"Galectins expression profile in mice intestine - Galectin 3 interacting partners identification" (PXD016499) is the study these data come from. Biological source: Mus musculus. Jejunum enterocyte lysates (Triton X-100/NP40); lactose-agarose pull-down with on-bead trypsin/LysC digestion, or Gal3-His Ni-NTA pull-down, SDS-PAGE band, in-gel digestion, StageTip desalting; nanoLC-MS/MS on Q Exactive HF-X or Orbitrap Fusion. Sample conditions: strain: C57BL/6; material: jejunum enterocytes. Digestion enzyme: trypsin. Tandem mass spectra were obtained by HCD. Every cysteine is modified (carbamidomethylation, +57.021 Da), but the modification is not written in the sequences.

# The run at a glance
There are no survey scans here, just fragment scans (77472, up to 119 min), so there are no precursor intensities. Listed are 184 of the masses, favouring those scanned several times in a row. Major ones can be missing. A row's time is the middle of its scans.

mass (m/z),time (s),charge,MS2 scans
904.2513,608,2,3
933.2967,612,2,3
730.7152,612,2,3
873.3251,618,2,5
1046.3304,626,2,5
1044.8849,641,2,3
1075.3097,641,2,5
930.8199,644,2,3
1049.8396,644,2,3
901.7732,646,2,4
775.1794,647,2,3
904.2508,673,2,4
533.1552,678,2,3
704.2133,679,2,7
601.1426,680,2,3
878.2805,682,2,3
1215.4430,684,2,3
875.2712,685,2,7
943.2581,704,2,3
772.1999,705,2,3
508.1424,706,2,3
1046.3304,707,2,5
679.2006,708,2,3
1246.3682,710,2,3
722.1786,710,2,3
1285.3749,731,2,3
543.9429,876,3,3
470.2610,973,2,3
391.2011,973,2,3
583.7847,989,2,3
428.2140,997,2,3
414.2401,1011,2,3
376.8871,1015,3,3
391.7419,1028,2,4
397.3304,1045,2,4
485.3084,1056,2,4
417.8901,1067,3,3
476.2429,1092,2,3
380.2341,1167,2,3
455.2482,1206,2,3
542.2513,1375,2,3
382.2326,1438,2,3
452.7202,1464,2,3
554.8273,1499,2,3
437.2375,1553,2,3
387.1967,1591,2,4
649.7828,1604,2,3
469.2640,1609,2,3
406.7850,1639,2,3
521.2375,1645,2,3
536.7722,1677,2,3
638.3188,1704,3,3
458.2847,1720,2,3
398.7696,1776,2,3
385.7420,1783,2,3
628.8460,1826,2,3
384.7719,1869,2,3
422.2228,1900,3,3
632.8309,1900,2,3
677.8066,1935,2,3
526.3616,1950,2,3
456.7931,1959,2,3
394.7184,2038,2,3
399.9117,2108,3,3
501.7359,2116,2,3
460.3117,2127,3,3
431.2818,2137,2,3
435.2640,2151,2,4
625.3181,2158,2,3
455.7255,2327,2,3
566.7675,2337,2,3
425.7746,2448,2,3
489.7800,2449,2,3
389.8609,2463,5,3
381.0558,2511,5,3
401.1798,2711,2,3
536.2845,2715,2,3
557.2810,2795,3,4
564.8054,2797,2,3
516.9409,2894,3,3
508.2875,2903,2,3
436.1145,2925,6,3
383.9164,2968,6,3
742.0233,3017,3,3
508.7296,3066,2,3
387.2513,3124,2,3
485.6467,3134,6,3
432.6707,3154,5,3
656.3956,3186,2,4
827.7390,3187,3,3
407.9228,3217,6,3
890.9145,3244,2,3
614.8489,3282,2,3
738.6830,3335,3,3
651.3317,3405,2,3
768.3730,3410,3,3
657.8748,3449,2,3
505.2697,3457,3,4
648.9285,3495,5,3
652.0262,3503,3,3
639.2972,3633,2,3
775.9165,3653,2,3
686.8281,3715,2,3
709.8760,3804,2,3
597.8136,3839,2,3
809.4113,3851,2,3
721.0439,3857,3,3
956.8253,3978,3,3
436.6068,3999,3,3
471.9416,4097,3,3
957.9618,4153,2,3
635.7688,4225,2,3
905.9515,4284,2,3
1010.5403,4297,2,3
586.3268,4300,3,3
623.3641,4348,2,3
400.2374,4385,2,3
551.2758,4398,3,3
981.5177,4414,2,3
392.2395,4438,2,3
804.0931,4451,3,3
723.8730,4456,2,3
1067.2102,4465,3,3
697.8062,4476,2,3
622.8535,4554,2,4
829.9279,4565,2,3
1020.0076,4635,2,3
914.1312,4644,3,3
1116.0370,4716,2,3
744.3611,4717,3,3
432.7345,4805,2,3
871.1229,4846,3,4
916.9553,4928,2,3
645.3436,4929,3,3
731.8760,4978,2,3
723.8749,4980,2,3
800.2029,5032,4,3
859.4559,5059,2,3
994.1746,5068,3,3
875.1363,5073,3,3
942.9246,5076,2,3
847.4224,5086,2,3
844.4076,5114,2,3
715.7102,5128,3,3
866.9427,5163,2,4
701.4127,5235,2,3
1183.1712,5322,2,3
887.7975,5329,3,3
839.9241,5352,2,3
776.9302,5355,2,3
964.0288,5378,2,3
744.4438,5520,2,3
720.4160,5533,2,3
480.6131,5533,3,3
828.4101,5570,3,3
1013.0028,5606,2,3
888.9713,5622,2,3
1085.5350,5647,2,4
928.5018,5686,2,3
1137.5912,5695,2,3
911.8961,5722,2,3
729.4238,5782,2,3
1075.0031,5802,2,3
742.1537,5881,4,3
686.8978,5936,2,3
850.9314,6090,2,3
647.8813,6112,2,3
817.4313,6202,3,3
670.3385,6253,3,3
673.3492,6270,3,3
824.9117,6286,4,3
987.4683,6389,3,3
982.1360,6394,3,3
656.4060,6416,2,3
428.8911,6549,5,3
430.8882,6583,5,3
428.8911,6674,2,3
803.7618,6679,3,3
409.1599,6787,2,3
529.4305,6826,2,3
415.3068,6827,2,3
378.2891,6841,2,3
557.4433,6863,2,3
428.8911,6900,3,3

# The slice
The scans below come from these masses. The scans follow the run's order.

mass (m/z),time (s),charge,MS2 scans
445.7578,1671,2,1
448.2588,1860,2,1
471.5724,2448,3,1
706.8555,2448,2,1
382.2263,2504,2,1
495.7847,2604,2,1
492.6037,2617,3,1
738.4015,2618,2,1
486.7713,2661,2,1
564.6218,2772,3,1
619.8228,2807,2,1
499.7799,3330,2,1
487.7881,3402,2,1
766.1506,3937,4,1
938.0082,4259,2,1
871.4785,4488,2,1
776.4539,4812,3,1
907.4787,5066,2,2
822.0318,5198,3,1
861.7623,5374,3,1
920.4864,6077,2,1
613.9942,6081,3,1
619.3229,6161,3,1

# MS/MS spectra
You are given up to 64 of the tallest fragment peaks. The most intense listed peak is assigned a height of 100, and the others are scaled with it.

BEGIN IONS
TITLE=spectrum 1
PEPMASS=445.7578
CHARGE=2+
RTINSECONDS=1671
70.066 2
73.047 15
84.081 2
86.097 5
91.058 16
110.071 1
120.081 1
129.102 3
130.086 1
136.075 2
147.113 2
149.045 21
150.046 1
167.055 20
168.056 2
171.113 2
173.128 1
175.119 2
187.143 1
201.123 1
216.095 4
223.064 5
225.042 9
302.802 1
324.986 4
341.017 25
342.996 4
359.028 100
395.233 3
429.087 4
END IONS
Peptide call: TPEFLRK [weak, 45%]
Assignments: 70.066 imm P, 84.081 imm K-NH3, 86.097 imm L/I, 120.081 imm F, 129.102 y1-H2O, 130.086 y1-NH3, 147.113 y1, 171.113 a2, 395.233 y6^2+

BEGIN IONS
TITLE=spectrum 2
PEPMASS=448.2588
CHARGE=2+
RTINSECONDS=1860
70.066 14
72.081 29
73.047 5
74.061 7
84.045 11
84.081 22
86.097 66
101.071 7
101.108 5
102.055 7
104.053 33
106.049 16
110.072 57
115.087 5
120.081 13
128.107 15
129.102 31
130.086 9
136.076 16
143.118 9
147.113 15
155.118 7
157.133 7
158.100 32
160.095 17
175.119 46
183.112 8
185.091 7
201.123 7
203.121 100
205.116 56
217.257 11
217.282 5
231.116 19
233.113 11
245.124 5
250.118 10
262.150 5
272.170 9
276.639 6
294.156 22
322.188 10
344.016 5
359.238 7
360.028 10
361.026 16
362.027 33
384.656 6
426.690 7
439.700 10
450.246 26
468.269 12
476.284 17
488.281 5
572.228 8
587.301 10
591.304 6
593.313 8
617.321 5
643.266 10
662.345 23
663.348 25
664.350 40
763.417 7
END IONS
Peptide call: not identified

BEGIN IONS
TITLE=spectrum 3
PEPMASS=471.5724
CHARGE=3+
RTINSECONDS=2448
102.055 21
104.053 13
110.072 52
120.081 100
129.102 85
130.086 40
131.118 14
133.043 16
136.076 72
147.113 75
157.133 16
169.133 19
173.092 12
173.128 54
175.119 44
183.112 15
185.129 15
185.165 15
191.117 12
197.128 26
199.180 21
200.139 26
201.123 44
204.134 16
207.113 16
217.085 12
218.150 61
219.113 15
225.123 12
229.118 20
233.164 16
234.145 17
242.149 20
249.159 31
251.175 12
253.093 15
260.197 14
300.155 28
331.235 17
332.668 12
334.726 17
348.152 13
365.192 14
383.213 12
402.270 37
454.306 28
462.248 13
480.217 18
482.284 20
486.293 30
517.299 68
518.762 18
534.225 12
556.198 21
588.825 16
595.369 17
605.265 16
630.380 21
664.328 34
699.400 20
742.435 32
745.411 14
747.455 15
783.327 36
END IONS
Peptide call: NIHDTSDLDAIAK [very strong, 99%]
Assignments: 110.072 imm H, 129.102 y1-H2O, 130.086 y1-NH3, 147.113 y1, 200.139 a2, 201.123 y2-NH3, 218.150 y2, 300.155 int(LDA), 331.235 y3, 365.192 b3, 402.270 y4, 480.217 b4, 517.299 y5, 630.380 y6, 745.411 y7, 783.327 b7
Likely also present: SIFLVAHR (2+), giving 175.119 y1, 383.213 y3, 482.284 y4, 595.369 y5, 742.435 y6

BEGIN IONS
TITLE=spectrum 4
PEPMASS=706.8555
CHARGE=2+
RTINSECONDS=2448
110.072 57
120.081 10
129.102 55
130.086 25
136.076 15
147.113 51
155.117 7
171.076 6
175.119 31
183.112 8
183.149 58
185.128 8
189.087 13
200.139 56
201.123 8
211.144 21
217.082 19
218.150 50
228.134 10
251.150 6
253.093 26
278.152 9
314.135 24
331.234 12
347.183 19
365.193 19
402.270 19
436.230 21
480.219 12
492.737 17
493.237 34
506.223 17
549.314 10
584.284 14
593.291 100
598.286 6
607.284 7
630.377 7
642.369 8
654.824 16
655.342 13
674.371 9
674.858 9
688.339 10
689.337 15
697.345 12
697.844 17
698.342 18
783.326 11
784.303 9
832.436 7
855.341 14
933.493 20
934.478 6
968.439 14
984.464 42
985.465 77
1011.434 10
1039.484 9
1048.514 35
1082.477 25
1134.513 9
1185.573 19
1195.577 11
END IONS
Same neutral mass as scan 3, in a different charge state and at about the same time. Shared peaks include scan 3's b3, b4, b7, y1, y2, y3, y4 and y6.
Peptide call: NIHDTSDLDAIAK [very strong, 99%]
Assignments: 110.072 imm H, 129.102 y1-H2O, 130.086 y1-NH3, 147.113 y1, 171.076 int(TS-H2O), 185.128 int(AI), 189.087 int(TS), 200.139 a2, 201.123 y2-NH3, 217.082 int(DT), 218.150 y2, 228.134 b2, 251.150 int(IH), 253.093 int(HD), 331.234 y3, 347.183 b3-H2O, 365.193 b3, 402.270 y4, 480.219 b4, 506.223 b9^2+, 584.284 y11-H2O^2+, 593.291 y11^2+, 598.286 b11^2+, 630.377 y6, 697.844 precursor-H2O^2+, 698.342 precursor-NH3^2+, 783.326 b7, 832.436 y8, 933.493 y9, 1011.434 b9, 1048.514 y10, 1082.477 b10, 1185.573 y11

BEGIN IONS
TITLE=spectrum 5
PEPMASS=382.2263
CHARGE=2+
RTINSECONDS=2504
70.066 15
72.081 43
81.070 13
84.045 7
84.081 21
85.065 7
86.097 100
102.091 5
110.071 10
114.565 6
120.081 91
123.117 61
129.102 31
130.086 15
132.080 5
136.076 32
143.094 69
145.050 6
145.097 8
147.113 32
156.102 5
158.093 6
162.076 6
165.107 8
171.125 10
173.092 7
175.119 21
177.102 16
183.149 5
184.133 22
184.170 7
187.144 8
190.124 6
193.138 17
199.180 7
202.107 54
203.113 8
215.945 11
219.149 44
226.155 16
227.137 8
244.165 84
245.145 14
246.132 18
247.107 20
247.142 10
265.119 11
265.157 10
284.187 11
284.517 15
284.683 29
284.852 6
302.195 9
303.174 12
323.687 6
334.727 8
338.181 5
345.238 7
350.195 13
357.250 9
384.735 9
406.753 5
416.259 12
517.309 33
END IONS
Peptide call: VFTLAGR [strong, 95%]
Assignments: 72.081 imm V, 86.097 imm L/I, 120.081 imm F, 158.093 y1-NH3, 175.119 y1, 219.149 a2, 247.142 b2, 303.174 y3, 323.687 y6-H2O^2+, 416.259 y4, 517.309 y5

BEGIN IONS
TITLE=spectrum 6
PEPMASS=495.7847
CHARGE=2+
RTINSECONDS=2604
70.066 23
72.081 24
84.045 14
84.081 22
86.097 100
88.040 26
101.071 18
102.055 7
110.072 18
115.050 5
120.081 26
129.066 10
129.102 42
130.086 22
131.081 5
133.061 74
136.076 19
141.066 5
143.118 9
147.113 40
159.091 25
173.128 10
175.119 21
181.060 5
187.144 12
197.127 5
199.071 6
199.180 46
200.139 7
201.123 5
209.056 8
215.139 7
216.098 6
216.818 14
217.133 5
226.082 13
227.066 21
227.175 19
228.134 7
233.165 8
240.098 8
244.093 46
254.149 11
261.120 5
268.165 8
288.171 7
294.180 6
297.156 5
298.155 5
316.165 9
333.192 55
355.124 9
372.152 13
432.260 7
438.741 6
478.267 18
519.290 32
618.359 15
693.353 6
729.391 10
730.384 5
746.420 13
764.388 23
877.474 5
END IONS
Peptide call: LLATNPSFK [very strong, 99%]
Assignments: 70.066 imm P, 84.081 imm K-NH3, 86.097 imm L/I, 120.081 imm F, 129.102 y1-H2O, 130.086 y1-NH3, 147.113 y1, 199.180 a2, 227.175 b2, 294.180 y2, 478.267 y4, 693.353 y6, 764.388 y7, 877.474 y8
Likely also present: DQQVSVWK (2+), giving 244.093 b2, 333.192 y2, 372.152 b3, 432.260 y3, 519.290 y4, 618.359 y5, 746.420 y6

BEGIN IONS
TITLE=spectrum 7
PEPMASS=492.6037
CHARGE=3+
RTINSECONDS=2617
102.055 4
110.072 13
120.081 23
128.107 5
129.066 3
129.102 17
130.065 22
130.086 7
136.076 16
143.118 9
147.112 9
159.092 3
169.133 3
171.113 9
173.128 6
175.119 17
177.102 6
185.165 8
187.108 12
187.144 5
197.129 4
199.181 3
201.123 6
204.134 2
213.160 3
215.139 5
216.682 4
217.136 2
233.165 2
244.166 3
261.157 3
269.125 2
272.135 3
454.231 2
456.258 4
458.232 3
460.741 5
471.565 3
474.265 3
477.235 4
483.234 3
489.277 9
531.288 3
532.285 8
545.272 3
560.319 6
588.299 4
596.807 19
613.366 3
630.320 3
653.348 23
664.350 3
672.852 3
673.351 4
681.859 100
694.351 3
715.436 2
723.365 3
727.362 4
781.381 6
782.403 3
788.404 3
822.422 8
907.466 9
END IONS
Peptide call: LGIERPSYASINR [very strong, 99%]
Assignments: 102.055 imm E, 136.076 imm Y, 143.118 a2, 171.113 b2, 173.128 int(SI-CO), 175.119 y1, 201.123 int(SI), 272.135 y2-NH3, 454.231 y8^2+, 456.258 int(GIER), 489.277 y4, 532.285 y9^2+, 560.319 y5, 588.299 y10-NH3^2+, 596.807 y10^2+, 653.348 y11^2+, 672.852 y12-H2O^2+, 673.351 y12-NH3^2+, 681.859 y12^2+, 907.466 y8

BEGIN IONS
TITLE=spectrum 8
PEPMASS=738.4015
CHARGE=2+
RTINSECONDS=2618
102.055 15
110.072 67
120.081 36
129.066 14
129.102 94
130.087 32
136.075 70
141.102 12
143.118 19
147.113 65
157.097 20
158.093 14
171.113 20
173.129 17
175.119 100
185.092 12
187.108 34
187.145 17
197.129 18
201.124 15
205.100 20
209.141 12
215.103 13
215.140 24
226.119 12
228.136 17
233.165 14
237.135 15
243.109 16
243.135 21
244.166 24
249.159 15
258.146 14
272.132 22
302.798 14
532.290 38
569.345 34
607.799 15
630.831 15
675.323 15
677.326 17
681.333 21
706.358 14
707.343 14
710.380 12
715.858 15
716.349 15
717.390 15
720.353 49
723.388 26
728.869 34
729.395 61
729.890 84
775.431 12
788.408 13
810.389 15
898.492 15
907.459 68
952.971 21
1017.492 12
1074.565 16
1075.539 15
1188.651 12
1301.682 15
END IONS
Same neutral mass as scan 7, in a different charge state and at about the same time. Recurring here: that scan's b2, y1, y8 and y9^2+.
Peptide call: LGIERPSYASINR [very strong, 99%]
Assignments: 102.055 imm E, 136.075 imm Y, 143.118 a2, 158.093 y1-NH3, 171.113 b2, 175.119 y1, 272.132 y2-NH3, 532.290 y9^2+, 569.345 b5, 706.358 y6-NH3, 723.388 y6, 729.395 precursor-H2O^2+, 729.890 precursor-NH3^2+, 898.492 b8-H2O, 907.459 y8, 1074.565 b10, 1301.682 b12

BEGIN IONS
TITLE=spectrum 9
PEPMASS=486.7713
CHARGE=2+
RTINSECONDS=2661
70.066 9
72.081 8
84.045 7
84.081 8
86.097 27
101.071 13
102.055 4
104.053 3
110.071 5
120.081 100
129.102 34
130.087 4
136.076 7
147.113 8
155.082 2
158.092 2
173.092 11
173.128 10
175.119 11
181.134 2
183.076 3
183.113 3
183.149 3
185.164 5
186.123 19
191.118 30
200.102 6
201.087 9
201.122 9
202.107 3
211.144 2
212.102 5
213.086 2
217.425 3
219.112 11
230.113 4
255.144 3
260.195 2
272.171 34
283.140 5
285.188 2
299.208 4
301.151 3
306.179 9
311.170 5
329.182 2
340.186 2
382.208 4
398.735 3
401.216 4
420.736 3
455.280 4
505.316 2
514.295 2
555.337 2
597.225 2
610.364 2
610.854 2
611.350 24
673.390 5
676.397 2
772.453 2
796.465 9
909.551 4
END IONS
Peptide call: AEVDLQGIK [strong, 90%]
Assignments: 72.081 imm V, 84.045 imm E-H2O, 84.081 imm K-NH3, 86.097 imm L/I, 101.071 imm Q, 102.055 imm E, 129.102 y1-H2O, 130.087 y1-NH3, 147.113 y1, 173.092 a2, 183.076 b2-H2O, 201.087 b2, 260.195 y2, 299.208 y3-H2O, 673.390 y6, 772.453 y7
Likely also present: FAQTVIGKPIEPR (3+), giving 175.119 y1, 219.112 b2, 272.171 y2, 401.216 y3, 514.295 y4, 611.350 y5, 796.465 y7, 909.551 y8

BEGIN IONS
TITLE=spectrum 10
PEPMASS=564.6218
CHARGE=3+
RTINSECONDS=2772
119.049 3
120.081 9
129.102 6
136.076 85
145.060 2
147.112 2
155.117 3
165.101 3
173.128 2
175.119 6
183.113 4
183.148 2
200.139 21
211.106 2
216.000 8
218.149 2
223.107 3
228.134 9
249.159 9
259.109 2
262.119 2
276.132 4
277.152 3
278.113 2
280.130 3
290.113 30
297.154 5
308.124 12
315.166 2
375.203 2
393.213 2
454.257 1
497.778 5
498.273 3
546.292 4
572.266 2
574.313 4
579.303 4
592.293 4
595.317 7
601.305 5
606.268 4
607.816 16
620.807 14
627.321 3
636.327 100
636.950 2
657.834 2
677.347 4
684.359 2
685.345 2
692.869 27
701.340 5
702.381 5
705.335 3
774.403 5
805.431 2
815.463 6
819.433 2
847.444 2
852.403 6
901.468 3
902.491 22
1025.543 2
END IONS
Peptide call: GSYLGGYSAGR(me2)GIYSR [strong, 85%]
Assignments: 136.076 imm Y, 145.060 b2, 175.119 y1, 228.134 int(LGG), 249.159 int(YL-CO), 277.152 int(YL), 278.113 int(GGY), 280.130 a3, 290.113 b3-H2O, 308.124 b3, 454.257 y8^2+, 497.778 y9^2+, 579.303 y10^2+, 595.317 y5, 607.816 y11^2+, 627.321 y12-H2O^2+, 636.327 y12^2+, 684.359 y13-NH3^2+, 692.869 y13^2+, 774.403 y14^2+

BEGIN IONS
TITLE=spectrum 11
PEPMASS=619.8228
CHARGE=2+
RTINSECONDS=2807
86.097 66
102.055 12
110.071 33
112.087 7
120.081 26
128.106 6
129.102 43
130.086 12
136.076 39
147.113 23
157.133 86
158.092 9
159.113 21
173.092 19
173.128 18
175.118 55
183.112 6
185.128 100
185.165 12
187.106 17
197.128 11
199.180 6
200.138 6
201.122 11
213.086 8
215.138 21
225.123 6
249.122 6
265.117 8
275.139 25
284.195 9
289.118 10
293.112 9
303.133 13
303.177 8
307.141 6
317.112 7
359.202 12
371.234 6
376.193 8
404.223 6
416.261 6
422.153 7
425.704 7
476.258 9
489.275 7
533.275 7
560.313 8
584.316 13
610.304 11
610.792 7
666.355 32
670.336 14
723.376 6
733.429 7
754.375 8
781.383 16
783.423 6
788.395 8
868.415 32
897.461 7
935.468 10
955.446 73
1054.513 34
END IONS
Peptide call: ALVSSDSYLQR [very strong, 99%]
Assignments: 86.097 imm L/I, 112.087 imm R-NH3, 136.076 imm Y, 157.133 a2, 158.092 y1-NH3, 159.113 int(VS-CO), 175.118 y1, 185.128 b2, 187.106 int(VS), 284.195 b3, 303.177 y2, 416.261 y3, 425.704 y7-H2O^2+, 666.355 y5, 781.383 y6, 868.415 y7, 955.446 y8, 1054.513 y9

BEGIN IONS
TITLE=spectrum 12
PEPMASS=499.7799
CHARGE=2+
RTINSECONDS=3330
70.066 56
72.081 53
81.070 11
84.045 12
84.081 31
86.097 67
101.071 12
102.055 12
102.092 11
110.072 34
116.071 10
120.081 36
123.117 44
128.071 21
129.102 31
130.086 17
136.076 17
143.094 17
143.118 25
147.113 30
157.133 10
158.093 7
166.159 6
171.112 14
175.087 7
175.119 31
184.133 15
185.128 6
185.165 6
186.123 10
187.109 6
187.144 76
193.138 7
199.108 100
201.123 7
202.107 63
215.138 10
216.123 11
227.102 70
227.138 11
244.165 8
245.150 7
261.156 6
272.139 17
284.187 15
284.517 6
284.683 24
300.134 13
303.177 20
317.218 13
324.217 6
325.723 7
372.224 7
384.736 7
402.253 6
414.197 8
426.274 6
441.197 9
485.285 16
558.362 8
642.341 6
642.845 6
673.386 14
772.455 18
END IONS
Against scan 9, the neutral mass is about 26.02 Da heavier. The peaks in common include that scan's y1, y6 and y7. Shifted by that mass: scan 9's b2 to 227.102.
Peptide call: (+26)-AEVDLQGIK [moderate, 80%]
Assignments: 70.066 a1, 72.081 imm V, 84.045 imm E-H2O, 84.081 imm K-NH3, 86.097 imm L/I, 101.071 imm Q, 102.055 imm E, 129.102 y1-H2O, 130.086 y1-NH3, 147.113 y1, 199.108 a2, 227.102 b2, 317.218 y3, 414.197 int(DLQG), 441.197 b4, 558.362 y5, 673.386 y6, 772.455 y7

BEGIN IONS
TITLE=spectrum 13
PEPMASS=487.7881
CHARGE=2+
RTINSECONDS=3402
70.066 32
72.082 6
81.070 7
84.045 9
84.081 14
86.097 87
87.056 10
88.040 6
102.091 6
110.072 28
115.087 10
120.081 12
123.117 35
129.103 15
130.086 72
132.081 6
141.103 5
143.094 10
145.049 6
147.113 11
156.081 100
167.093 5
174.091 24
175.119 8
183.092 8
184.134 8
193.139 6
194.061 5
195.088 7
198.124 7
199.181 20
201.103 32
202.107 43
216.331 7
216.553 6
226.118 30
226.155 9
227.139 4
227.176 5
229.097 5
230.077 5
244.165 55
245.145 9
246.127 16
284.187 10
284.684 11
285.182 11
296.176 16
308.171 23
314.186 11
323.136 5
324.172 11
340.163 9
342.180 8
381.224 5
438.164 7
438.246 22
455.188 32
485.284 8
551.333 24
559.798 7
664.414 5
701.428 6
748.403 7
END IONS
Peptide call: LLSLCLQK [moderate, 80%]
Assignments: 84.045 imm Q-NH3, 84.081 imm K-NH3, 86.097 imm L/I, 129.103 y1-H2O, 130.086 y1-NH3, 147.113 y1, 199.181 a2, 227.176 b2, 748.403 y6

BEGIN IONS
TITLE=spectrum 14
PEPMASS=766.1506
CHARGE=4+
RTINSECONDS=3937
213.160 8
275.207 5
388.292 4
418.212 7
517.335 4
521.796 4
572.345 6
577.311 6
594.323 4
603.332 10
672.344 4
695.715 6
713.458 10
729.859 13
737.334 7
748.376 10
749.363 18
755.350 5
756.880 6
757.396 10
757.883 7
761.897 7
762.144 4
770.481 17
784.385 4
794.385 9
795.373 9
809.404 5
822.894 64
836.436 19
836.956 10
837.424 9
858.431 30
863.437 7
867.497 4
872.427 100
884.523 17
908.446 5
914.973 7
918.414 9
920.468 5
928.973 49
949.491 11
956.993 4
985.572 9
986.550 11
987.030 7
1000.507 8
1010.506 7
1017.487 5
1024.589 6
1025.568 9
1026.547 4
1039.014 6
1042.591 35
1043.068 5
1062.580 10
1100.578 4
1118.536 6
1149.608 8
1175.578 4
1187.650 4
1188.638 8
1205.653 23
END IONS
Peptide call: RSSFVCVILSHGDEGVIYGTNGPVELKK [very strong, 99%]
Assignments: 213.160 int(VI), 275.207 y2, 388.292 y3, 517.335 y4, 521.796 y10^2+, 577.311 b5, 594.323 y11-H2O^2+, 603.332 y11^2+, 672.344 b12^2+, 713.458 y6, 729.859 b13^2+, 737.334 b6, 761.897 precursor-NH3^4+, 762.144 precursor-NH3^4+ 13C, 770.481 y7, 794.385 b14^2+, 822.894 b15^2+, 867.497 y8-NH3, 872.427 b16^2+, 884.523 y8, 920.468 b17-NH3^2+, 928.973 b17^2+, 949.491 b8, 956.993 y18^2+, 985.572 y9, 1000.507 y19^2+, 1010.506 b18^2+, 1024.589 y10-H2O, 1025.568 y10-NH3, 1039.014 b19^2+, 1042.591 y10, 1062.580 b9, 1149.608 b10, 1187.650 y11-H2O, 1188.638 y11-NH3, 1205.653 y11

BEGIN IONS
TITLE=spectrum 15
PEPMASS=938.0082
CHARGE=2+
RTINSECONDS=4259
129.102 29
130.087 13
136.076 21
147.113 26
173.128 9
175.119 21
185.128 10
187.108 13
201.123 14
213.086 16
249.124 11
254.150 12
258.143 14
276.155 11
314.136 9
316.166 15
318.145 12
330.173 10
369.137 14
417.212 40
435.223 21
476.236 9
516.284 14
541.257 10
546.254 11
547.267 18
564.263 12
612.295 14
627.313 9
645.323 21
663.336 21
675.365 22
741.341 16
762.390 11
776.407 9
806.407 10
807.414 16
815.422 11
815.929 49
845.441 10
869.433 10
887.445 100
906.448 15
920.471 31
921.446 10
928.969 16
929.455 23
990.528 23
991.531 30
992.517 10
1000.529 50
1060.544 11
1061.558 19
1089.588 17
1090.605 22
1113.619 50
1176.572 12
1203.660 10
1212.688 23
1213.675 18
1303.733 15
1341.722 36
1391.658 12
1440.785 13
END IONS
Peptide call: VSFTVEVLLPDKAAEEK [very strong, 99%]
Assignments: 129.102 y1-H2O, 130.087 y1-NH3, 147.113 y1, 173.128 int(TV-CO), 187.108 b2, 201.123 int(TV), 213.086 int(PD), 249.124 int(FT), 258.143 y2-H2O, 276.155 y2, 316.166 b3-H2O, 417.212 b4-H2O, 435.223 b4, 476.236 y4, 516.284 b5-H2O, 547.267 y5, 612.295 int(PDKAAE), 645.323 b6-H2O, 663.336 b6, 675.365 y6, 762.390 b7, 869.433 y8-H2O, 887.445 y8, 1000.529 y9, 1113.619 y10, 1212.688 y11, 1341.722 y12, 1440.785 y13

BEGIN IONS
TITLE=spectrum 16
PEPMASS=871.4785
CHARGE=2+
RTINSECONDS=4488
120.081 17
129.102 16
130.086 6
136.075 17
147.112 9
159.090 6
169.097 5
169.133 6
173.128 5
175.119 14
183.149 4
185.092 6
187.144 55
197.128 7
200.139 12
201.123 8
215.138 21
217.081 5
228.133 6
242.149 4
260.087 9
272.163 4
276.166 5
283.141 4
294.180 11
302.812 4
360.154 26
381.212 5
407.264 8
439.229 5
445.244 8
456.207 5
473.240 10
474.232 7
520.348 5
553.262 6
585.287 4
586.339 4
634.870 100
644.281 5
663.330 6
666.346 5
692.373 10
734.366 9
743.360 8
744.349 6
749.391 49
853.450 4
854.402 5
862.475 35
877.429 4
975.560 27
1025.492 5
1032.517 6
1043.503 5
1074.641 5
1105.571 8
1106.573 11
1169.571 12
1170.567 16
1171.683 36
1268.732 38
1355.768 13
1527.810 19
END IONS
Peptide call: TIGDSPPVLLGGPVYTR [very strong, 99%]
Assignments: 136.075 imm Y, 175.119 y1, 185.092 int(SP), 187.144 a2, 197.128 b2-H2O, 215.138 b2, 228.133 int(LGG), 260.087 int(GDS), 272.163 b3, 276.166 y2, 294.180 int(PPV), 381.212 int(SPPV), 407.264 int(PPVL), 439.229 y3, 456.207 b5-H2O, 520.348 int(PPVLL), 553.262 b6-H2O, 586.339 y11^2+, 634.870 y12^2+, 692.373 y6, 749.391 y7, 862.475 y8, 975.560 y9, 1171.683 y11, 1268.732 y12, 1355.768 y13, 1527.810 y15

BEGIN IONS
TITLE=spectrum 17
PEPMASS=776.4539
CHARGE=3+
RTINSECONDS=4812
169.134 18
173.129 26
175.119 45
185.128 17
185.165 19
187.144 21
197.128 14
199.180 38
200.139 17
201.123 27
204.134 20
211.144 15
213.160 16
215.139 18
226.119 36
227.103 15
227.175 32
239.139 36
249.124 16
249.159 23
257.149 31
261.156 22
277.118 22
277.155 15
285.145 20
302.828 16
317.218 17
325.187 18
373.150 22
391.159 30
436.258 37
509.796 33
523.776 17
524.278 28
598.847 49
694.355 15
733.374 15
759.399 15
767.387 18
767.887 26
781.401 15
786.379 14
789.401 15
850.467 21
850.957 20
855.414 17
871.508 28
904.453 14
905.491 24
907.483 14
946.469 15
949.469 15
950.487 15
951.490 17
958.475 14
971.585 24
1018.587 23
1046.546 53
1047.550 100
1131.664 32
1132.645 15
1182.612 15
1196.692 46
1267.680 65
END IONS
Peptide call: ILVTHGIHFLPQVDEIVVLGK [strong, 90%]
Assignments: 199.180 a2, 204.134 y2, 227.175 b2, 317.218 y3, 325.187 int(PQV), 436.258 b8^2+, 509.796 b9^2+, 598.847 y11^2+, 850.467 b15^2+, 871.508 b8, 971.585 y9, 1018.587 b9, 1131.664 b10, 1196.692 y11

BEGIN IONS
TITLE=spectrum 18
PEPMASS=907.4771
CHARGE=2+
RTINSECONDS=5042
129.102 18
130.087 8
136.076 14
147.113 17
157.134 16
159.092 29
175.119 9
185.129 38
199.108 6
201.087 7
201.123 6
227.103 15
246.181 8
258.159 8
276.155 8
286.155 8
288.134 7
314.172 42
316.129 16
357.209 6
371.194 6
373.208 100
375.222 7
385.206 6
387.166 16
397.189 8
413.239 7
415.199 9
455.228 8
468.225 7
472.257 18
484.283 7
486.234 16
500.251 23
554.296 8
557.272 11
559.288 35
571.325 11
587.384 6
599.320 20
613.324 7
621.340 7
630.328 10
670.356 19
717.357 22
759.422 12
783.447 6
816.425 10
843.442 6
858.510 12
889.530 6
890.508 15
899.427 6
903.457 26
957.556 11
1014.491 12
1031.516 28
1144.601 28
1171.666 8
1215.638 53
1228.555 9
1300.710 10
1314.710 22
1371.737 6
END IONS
Peptide call: LAEWVAIQSVSAWPEK [very strong, 99%]
Assignments: 129.102 y1-H2O, 130.087 y1-NH3, 147.113 y1, 157.134 a2, 159.092 imm W, 185.129 b2, 199.108 int(PE-CO), 201.087 int(AE), 227.103 int(PE), 258.159 int(WV-CO), 276.155 y2, 286.155 int(WV), 288.134 int(EW-CO), 314.172 b3, 316.129 int(EW), 373.208 y3, 387.166 int(AEW), 397.189 int(EWV-H2O), 415.199 int(EWV), 472.257 a4, 486.234 int(AEWV), 500.251 b4, 559.288 y4, 571.325 a5, 599.320 b5, 630.328 y5, 670.356 b6, 717.357 y6, 783.447 b7, 816.425 y7, 903.457 y8, 1014.491 y9-NH3, 1031.516 y9, 1144.601 y10, 1215.638 y11, 1314.710 y12

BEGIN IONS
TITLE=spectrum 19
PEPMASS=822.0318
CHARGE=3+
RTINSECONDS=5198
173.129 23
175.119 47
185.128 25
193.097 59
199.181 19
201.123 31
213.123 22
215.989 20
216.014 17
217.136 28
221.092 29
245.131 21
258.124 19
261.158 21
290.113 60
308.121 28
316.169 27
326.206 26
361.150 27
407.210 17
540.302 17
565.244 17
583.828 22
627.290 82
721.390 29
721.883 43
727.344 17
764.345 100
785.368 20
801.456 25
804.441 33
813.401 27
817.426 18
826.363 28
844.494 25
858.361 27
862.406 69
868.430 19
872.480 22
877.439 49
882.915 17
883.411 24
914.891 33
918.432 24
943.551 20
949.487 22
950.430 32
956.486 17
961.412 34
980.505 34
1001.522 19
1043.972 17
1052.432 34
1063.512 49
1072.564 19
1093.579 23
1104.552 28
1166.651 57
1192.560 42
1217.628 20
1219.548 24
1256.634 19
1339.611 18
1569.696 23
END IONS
Peptide call: GYSAWALM(ox)DNFEWLHGYTMR [very strong, 99%]
Assignments: 175.119 y1, 193.097 a2, 221.092 b2, 290.113 b3-H2O, 308.121 b3, 361.150 b4-H2O, 407.210 y3, 565.244 b5, 627.290 y5, 727.344 y11^2+, 764.345 y6, 826.363 y13-CH4SO^2+, 858.361 y13^2+, 877.439 y7, 918.432 y15-CH4SO^2+, 950.430 y15^2+, 1063.512 y8, 1192.560 y9, 1339.611 y10

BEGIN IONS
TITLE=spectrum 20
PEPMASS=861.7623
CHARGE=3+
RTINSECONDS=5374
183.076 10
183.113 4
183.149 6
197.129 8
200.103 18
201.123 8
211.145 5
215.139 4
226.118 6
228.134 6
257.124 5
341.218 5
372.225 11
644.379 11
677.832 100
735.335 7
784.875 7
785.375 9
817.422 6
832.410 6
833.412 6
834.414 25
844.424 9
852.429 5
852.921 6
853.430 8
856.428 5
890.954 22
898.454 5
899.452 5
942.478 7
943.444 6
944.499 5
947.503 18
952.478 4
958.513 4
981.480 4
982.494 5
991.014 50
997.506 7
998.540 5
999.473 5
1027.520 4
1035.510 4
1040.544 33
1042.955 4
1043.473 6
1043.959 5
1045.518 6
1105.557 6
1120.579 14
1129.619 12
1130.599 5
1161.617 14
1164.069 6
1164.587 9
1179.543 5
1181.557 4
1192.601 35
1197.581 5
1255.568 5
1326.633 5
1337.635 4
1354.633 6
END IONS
Peptide call: AQGSCVSLIVVDPEADRFFSMVR [very strong, 99%]
Assignments: 183.076 b2-NH3, 183.113 int(SL-H2O), 200.103 b2, 201.123 int(SL), 257.124 b3, 677.832 y11^2+, 735.335 y12^2+, 784.875 y13^2+, 785.375 b8-H2O, 834.414 y14^2+, 890.954 y15^2+, 898.454 b9-H2O, 899.452 b17^2+, 947.503 y16^2+, 982.494 y17-NH3^2+, 991.014 y17^2+, 997.506 b10-H2O, 1040.544 y18^2+, 1120.579 y19^2+, 1164.069 y20^2+, 1192.601 y21^2+, 1337.635 y11-NH3, 1354.633 y11

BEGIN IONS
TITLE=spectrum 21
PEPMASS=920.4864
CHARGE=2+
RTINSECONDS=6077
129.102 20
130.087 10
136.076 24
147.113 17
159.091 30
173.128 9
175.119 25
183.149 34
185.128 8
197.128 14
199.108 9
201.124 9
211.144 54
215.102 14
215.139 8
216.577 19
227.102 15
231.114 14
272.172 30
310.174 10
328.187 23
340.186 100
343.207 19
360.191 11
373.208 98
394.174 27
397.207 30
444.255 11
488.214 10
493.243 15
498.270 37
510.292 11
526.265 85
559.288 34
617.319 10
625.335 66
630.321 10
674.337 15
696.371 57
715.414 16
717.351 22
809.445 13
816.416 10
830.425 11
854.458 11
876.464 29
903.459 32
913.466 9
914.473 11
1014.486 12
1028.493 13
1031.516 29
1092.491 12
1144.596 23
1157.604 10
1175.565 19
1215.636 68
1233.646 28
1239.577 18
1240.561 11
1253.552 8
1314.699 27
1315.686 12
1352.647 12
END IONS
Relative to scan 18, the neutral mass is about 26.02 Da heavier. The peaks in common include scan 18's y5, y6, y7, y8, y9, y10, y11 and y12. Shifted by that mass: scan 18's b2 to 211.144, b3 to 340.186, b4 to 526.265, b5 to 625.335, b6 to 696.371.
Peptide call: (+26)-LAEWVAIQSVSAWPEK [strong, 90%]
Assignments: 129.102 y1-H2O, 130.087 y1-NH3, 147.113 y1, 159.091 imm W, 183.149 a2, 185.128 int(AI), 199.108 int(PE-CO), 211.144 b2, 227.102 int(PE), 340.186 b3, 373.208 y3, 498.270 a4, 526.265 b4, 559.288 y4, 625.335 b5, 630.321 y5, 696.371 b6, 717.351 y6, 809.445 b7, 816.416 y7, 903.459 y8, 1014.486 y9-NH3, 1031.516 y9, 1144.596 y10, 1215.636 y11, 1314.699 y12

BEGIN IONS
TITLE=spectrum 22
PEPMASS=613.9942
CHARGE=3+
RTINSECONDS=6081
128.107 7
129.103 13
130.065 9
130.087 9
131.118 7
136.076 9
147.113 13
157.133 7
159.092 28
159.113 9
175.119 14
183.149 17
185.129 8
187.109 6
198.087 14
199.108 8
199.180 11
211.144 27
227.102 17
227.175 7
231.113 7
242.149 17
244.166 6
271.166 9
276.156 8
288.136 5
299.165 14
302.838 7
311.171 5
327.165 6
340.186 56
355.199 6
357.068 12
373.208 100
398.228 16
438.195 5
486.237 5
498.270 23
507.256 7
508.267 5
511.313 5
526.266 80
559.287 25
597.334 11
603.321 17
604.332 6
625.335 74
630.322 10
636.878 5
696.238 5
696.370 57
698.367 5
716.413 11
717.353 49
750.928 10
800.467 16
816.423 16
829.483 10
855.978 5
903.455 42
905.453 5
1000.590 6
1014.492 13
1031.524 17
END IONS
Same neutral mass as scan 21, in a different charge state and at about the same time. The peaks in common include scan 21's b6, y1, y3, y4, y5, y6, y7 and y8.
Peptide call: (+26)-LAEWVAIQSVSAWPEK [strong, 90%]
Assignments: 129.103 y1-H2O, 130.065 y2-NH3^2+, 130.087 y1-NH3, 147.113 y1, 157.133 int(AI-CO), 159.092 imm W, 183.149 a2, 185.129 int(AI), 187.109 y3^2+, 199.108 int(PE-CO), 211.144 b2, 227.102 int(PE), 242.149 int(IQ), 276.156 y2, 340.186 b3, 355.199 y3-H2O, 373.208 y3, 486.237 int(AEWV), 498.270 a4, 507.256 y9-H2O^2+, 526.266 b4, 559.287 y4, 597.334 a5, 625.335 b5, 630.322 y5, 696.370 b6, 717.353 y6, 816.423 y7, 903.455 y8, 1014.492 y9-NH3

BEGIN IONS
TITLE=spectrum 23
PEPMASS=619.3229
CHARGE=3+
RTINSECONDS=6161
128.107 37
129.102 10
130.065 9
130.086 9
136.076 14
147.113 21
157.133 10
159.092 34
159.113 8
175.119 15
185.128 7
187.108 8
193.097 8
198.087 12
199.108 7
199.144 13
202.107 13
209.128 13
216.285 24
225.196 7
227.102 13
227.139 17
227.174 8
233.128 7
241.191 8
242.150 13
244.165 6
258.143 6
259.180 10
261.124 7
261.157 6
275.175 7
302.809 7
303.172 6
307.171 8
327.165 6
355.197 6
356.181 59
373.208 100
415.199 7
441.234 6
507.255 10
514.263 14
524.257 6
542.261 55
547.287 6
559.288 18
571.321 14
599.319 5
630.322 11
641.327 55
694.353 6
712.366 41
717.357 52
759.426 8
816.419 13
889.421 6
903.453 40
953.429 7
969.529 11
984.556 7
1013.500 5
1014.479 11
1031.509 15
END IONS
Compared with scan 18, the neutral mass is about 42.01 Da heavier. Recurring here: that scan's y1, y3, y4, y5, y6, y7, y8 and y9. Moved by the same mass: scan 18's b2 to 227.139, b3 to 356.181, b4 to 542.261, b5 to 641.327, b6 to 712.366.
Peptide call: (ac)-LAEWVAIQSVSAWPEK [strong, 90%]
Assignments: 128.107 a1, 129.102 y1-H2O, 130.086 y1-NH3, 147.113 y1, 157.133 int(AI-CO), 159.092 imm W, 185.128 int(AI), 187.108 y3^2+, 199.108 int(PE-CO), 199.144 a2, 209.128 b2-H2O, 227.102 int(PE), 227.139 b2, 242.150 int(IQ), 258.143 y2-H2O, 355.197 y3-H2O, 356.181 b3, 373.208 y3, 415.199 int(EWV), 507.255 y9-H2O^2+, 514.263 a4, 542.261 b4, 559.288 y4, 599.319 y11-H2O^2+, 630.322 y5, 641.327 b5, 694.353 b6-H2O, 712.366 b6, 717.357 y6, 816.419 y7, 903.453 y8, 1013.500 y9-H2O, 1014.479 y9-NH3, 1031.509 y9

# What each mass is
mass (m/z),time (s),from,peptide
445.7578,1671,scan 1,TPEFLRK (only a guess)
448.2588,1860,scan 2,unknown
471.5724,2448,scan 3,NIHDTSDLDAIAK
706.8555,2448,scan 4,NIHDTSDLDAIAK
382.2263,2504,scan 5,VFTLAGR
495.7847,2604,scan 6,LLATNPSFK
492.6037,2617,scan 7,LGIERPSYASINR
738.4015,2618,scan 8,LGIERPSYASINR
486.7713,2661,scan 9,AEVDLQGIK
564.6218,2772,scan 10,GSYLGGYSAGR(me2)GIYSR
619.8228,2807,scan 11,ALVSSDSYLQR
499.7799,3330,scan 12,(+26)-AEVDLQGIK (uncertain)
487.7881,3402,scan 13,LLSLCLQK (uncertain)
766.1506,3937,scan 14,RSSFVCVILSHGDEGVIYGTNGPVELKK
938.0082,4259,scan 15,VSFTVEVLLPDKAAEEK
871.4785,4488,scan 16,TIGDSPPVLLGGPVYTR
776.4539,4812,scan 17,ILVTHGIHFLPQVDEIVVLGK
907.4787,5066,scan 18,LAEWVAIQSVSAWPEK
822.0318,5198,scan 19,GYSAWALM(ox)DNFEWLHGYTMR
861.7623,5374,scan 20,AQGSCVSLIVVDPEADRFFSMVR
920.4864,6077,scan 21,(+26)-LAEWVAIQSVSAWPEK
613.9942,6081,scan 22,(+26)-LAEWVAIQSVSAWPEK
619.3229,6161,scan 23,(ac)-LAEWVAIQSVSAWPEK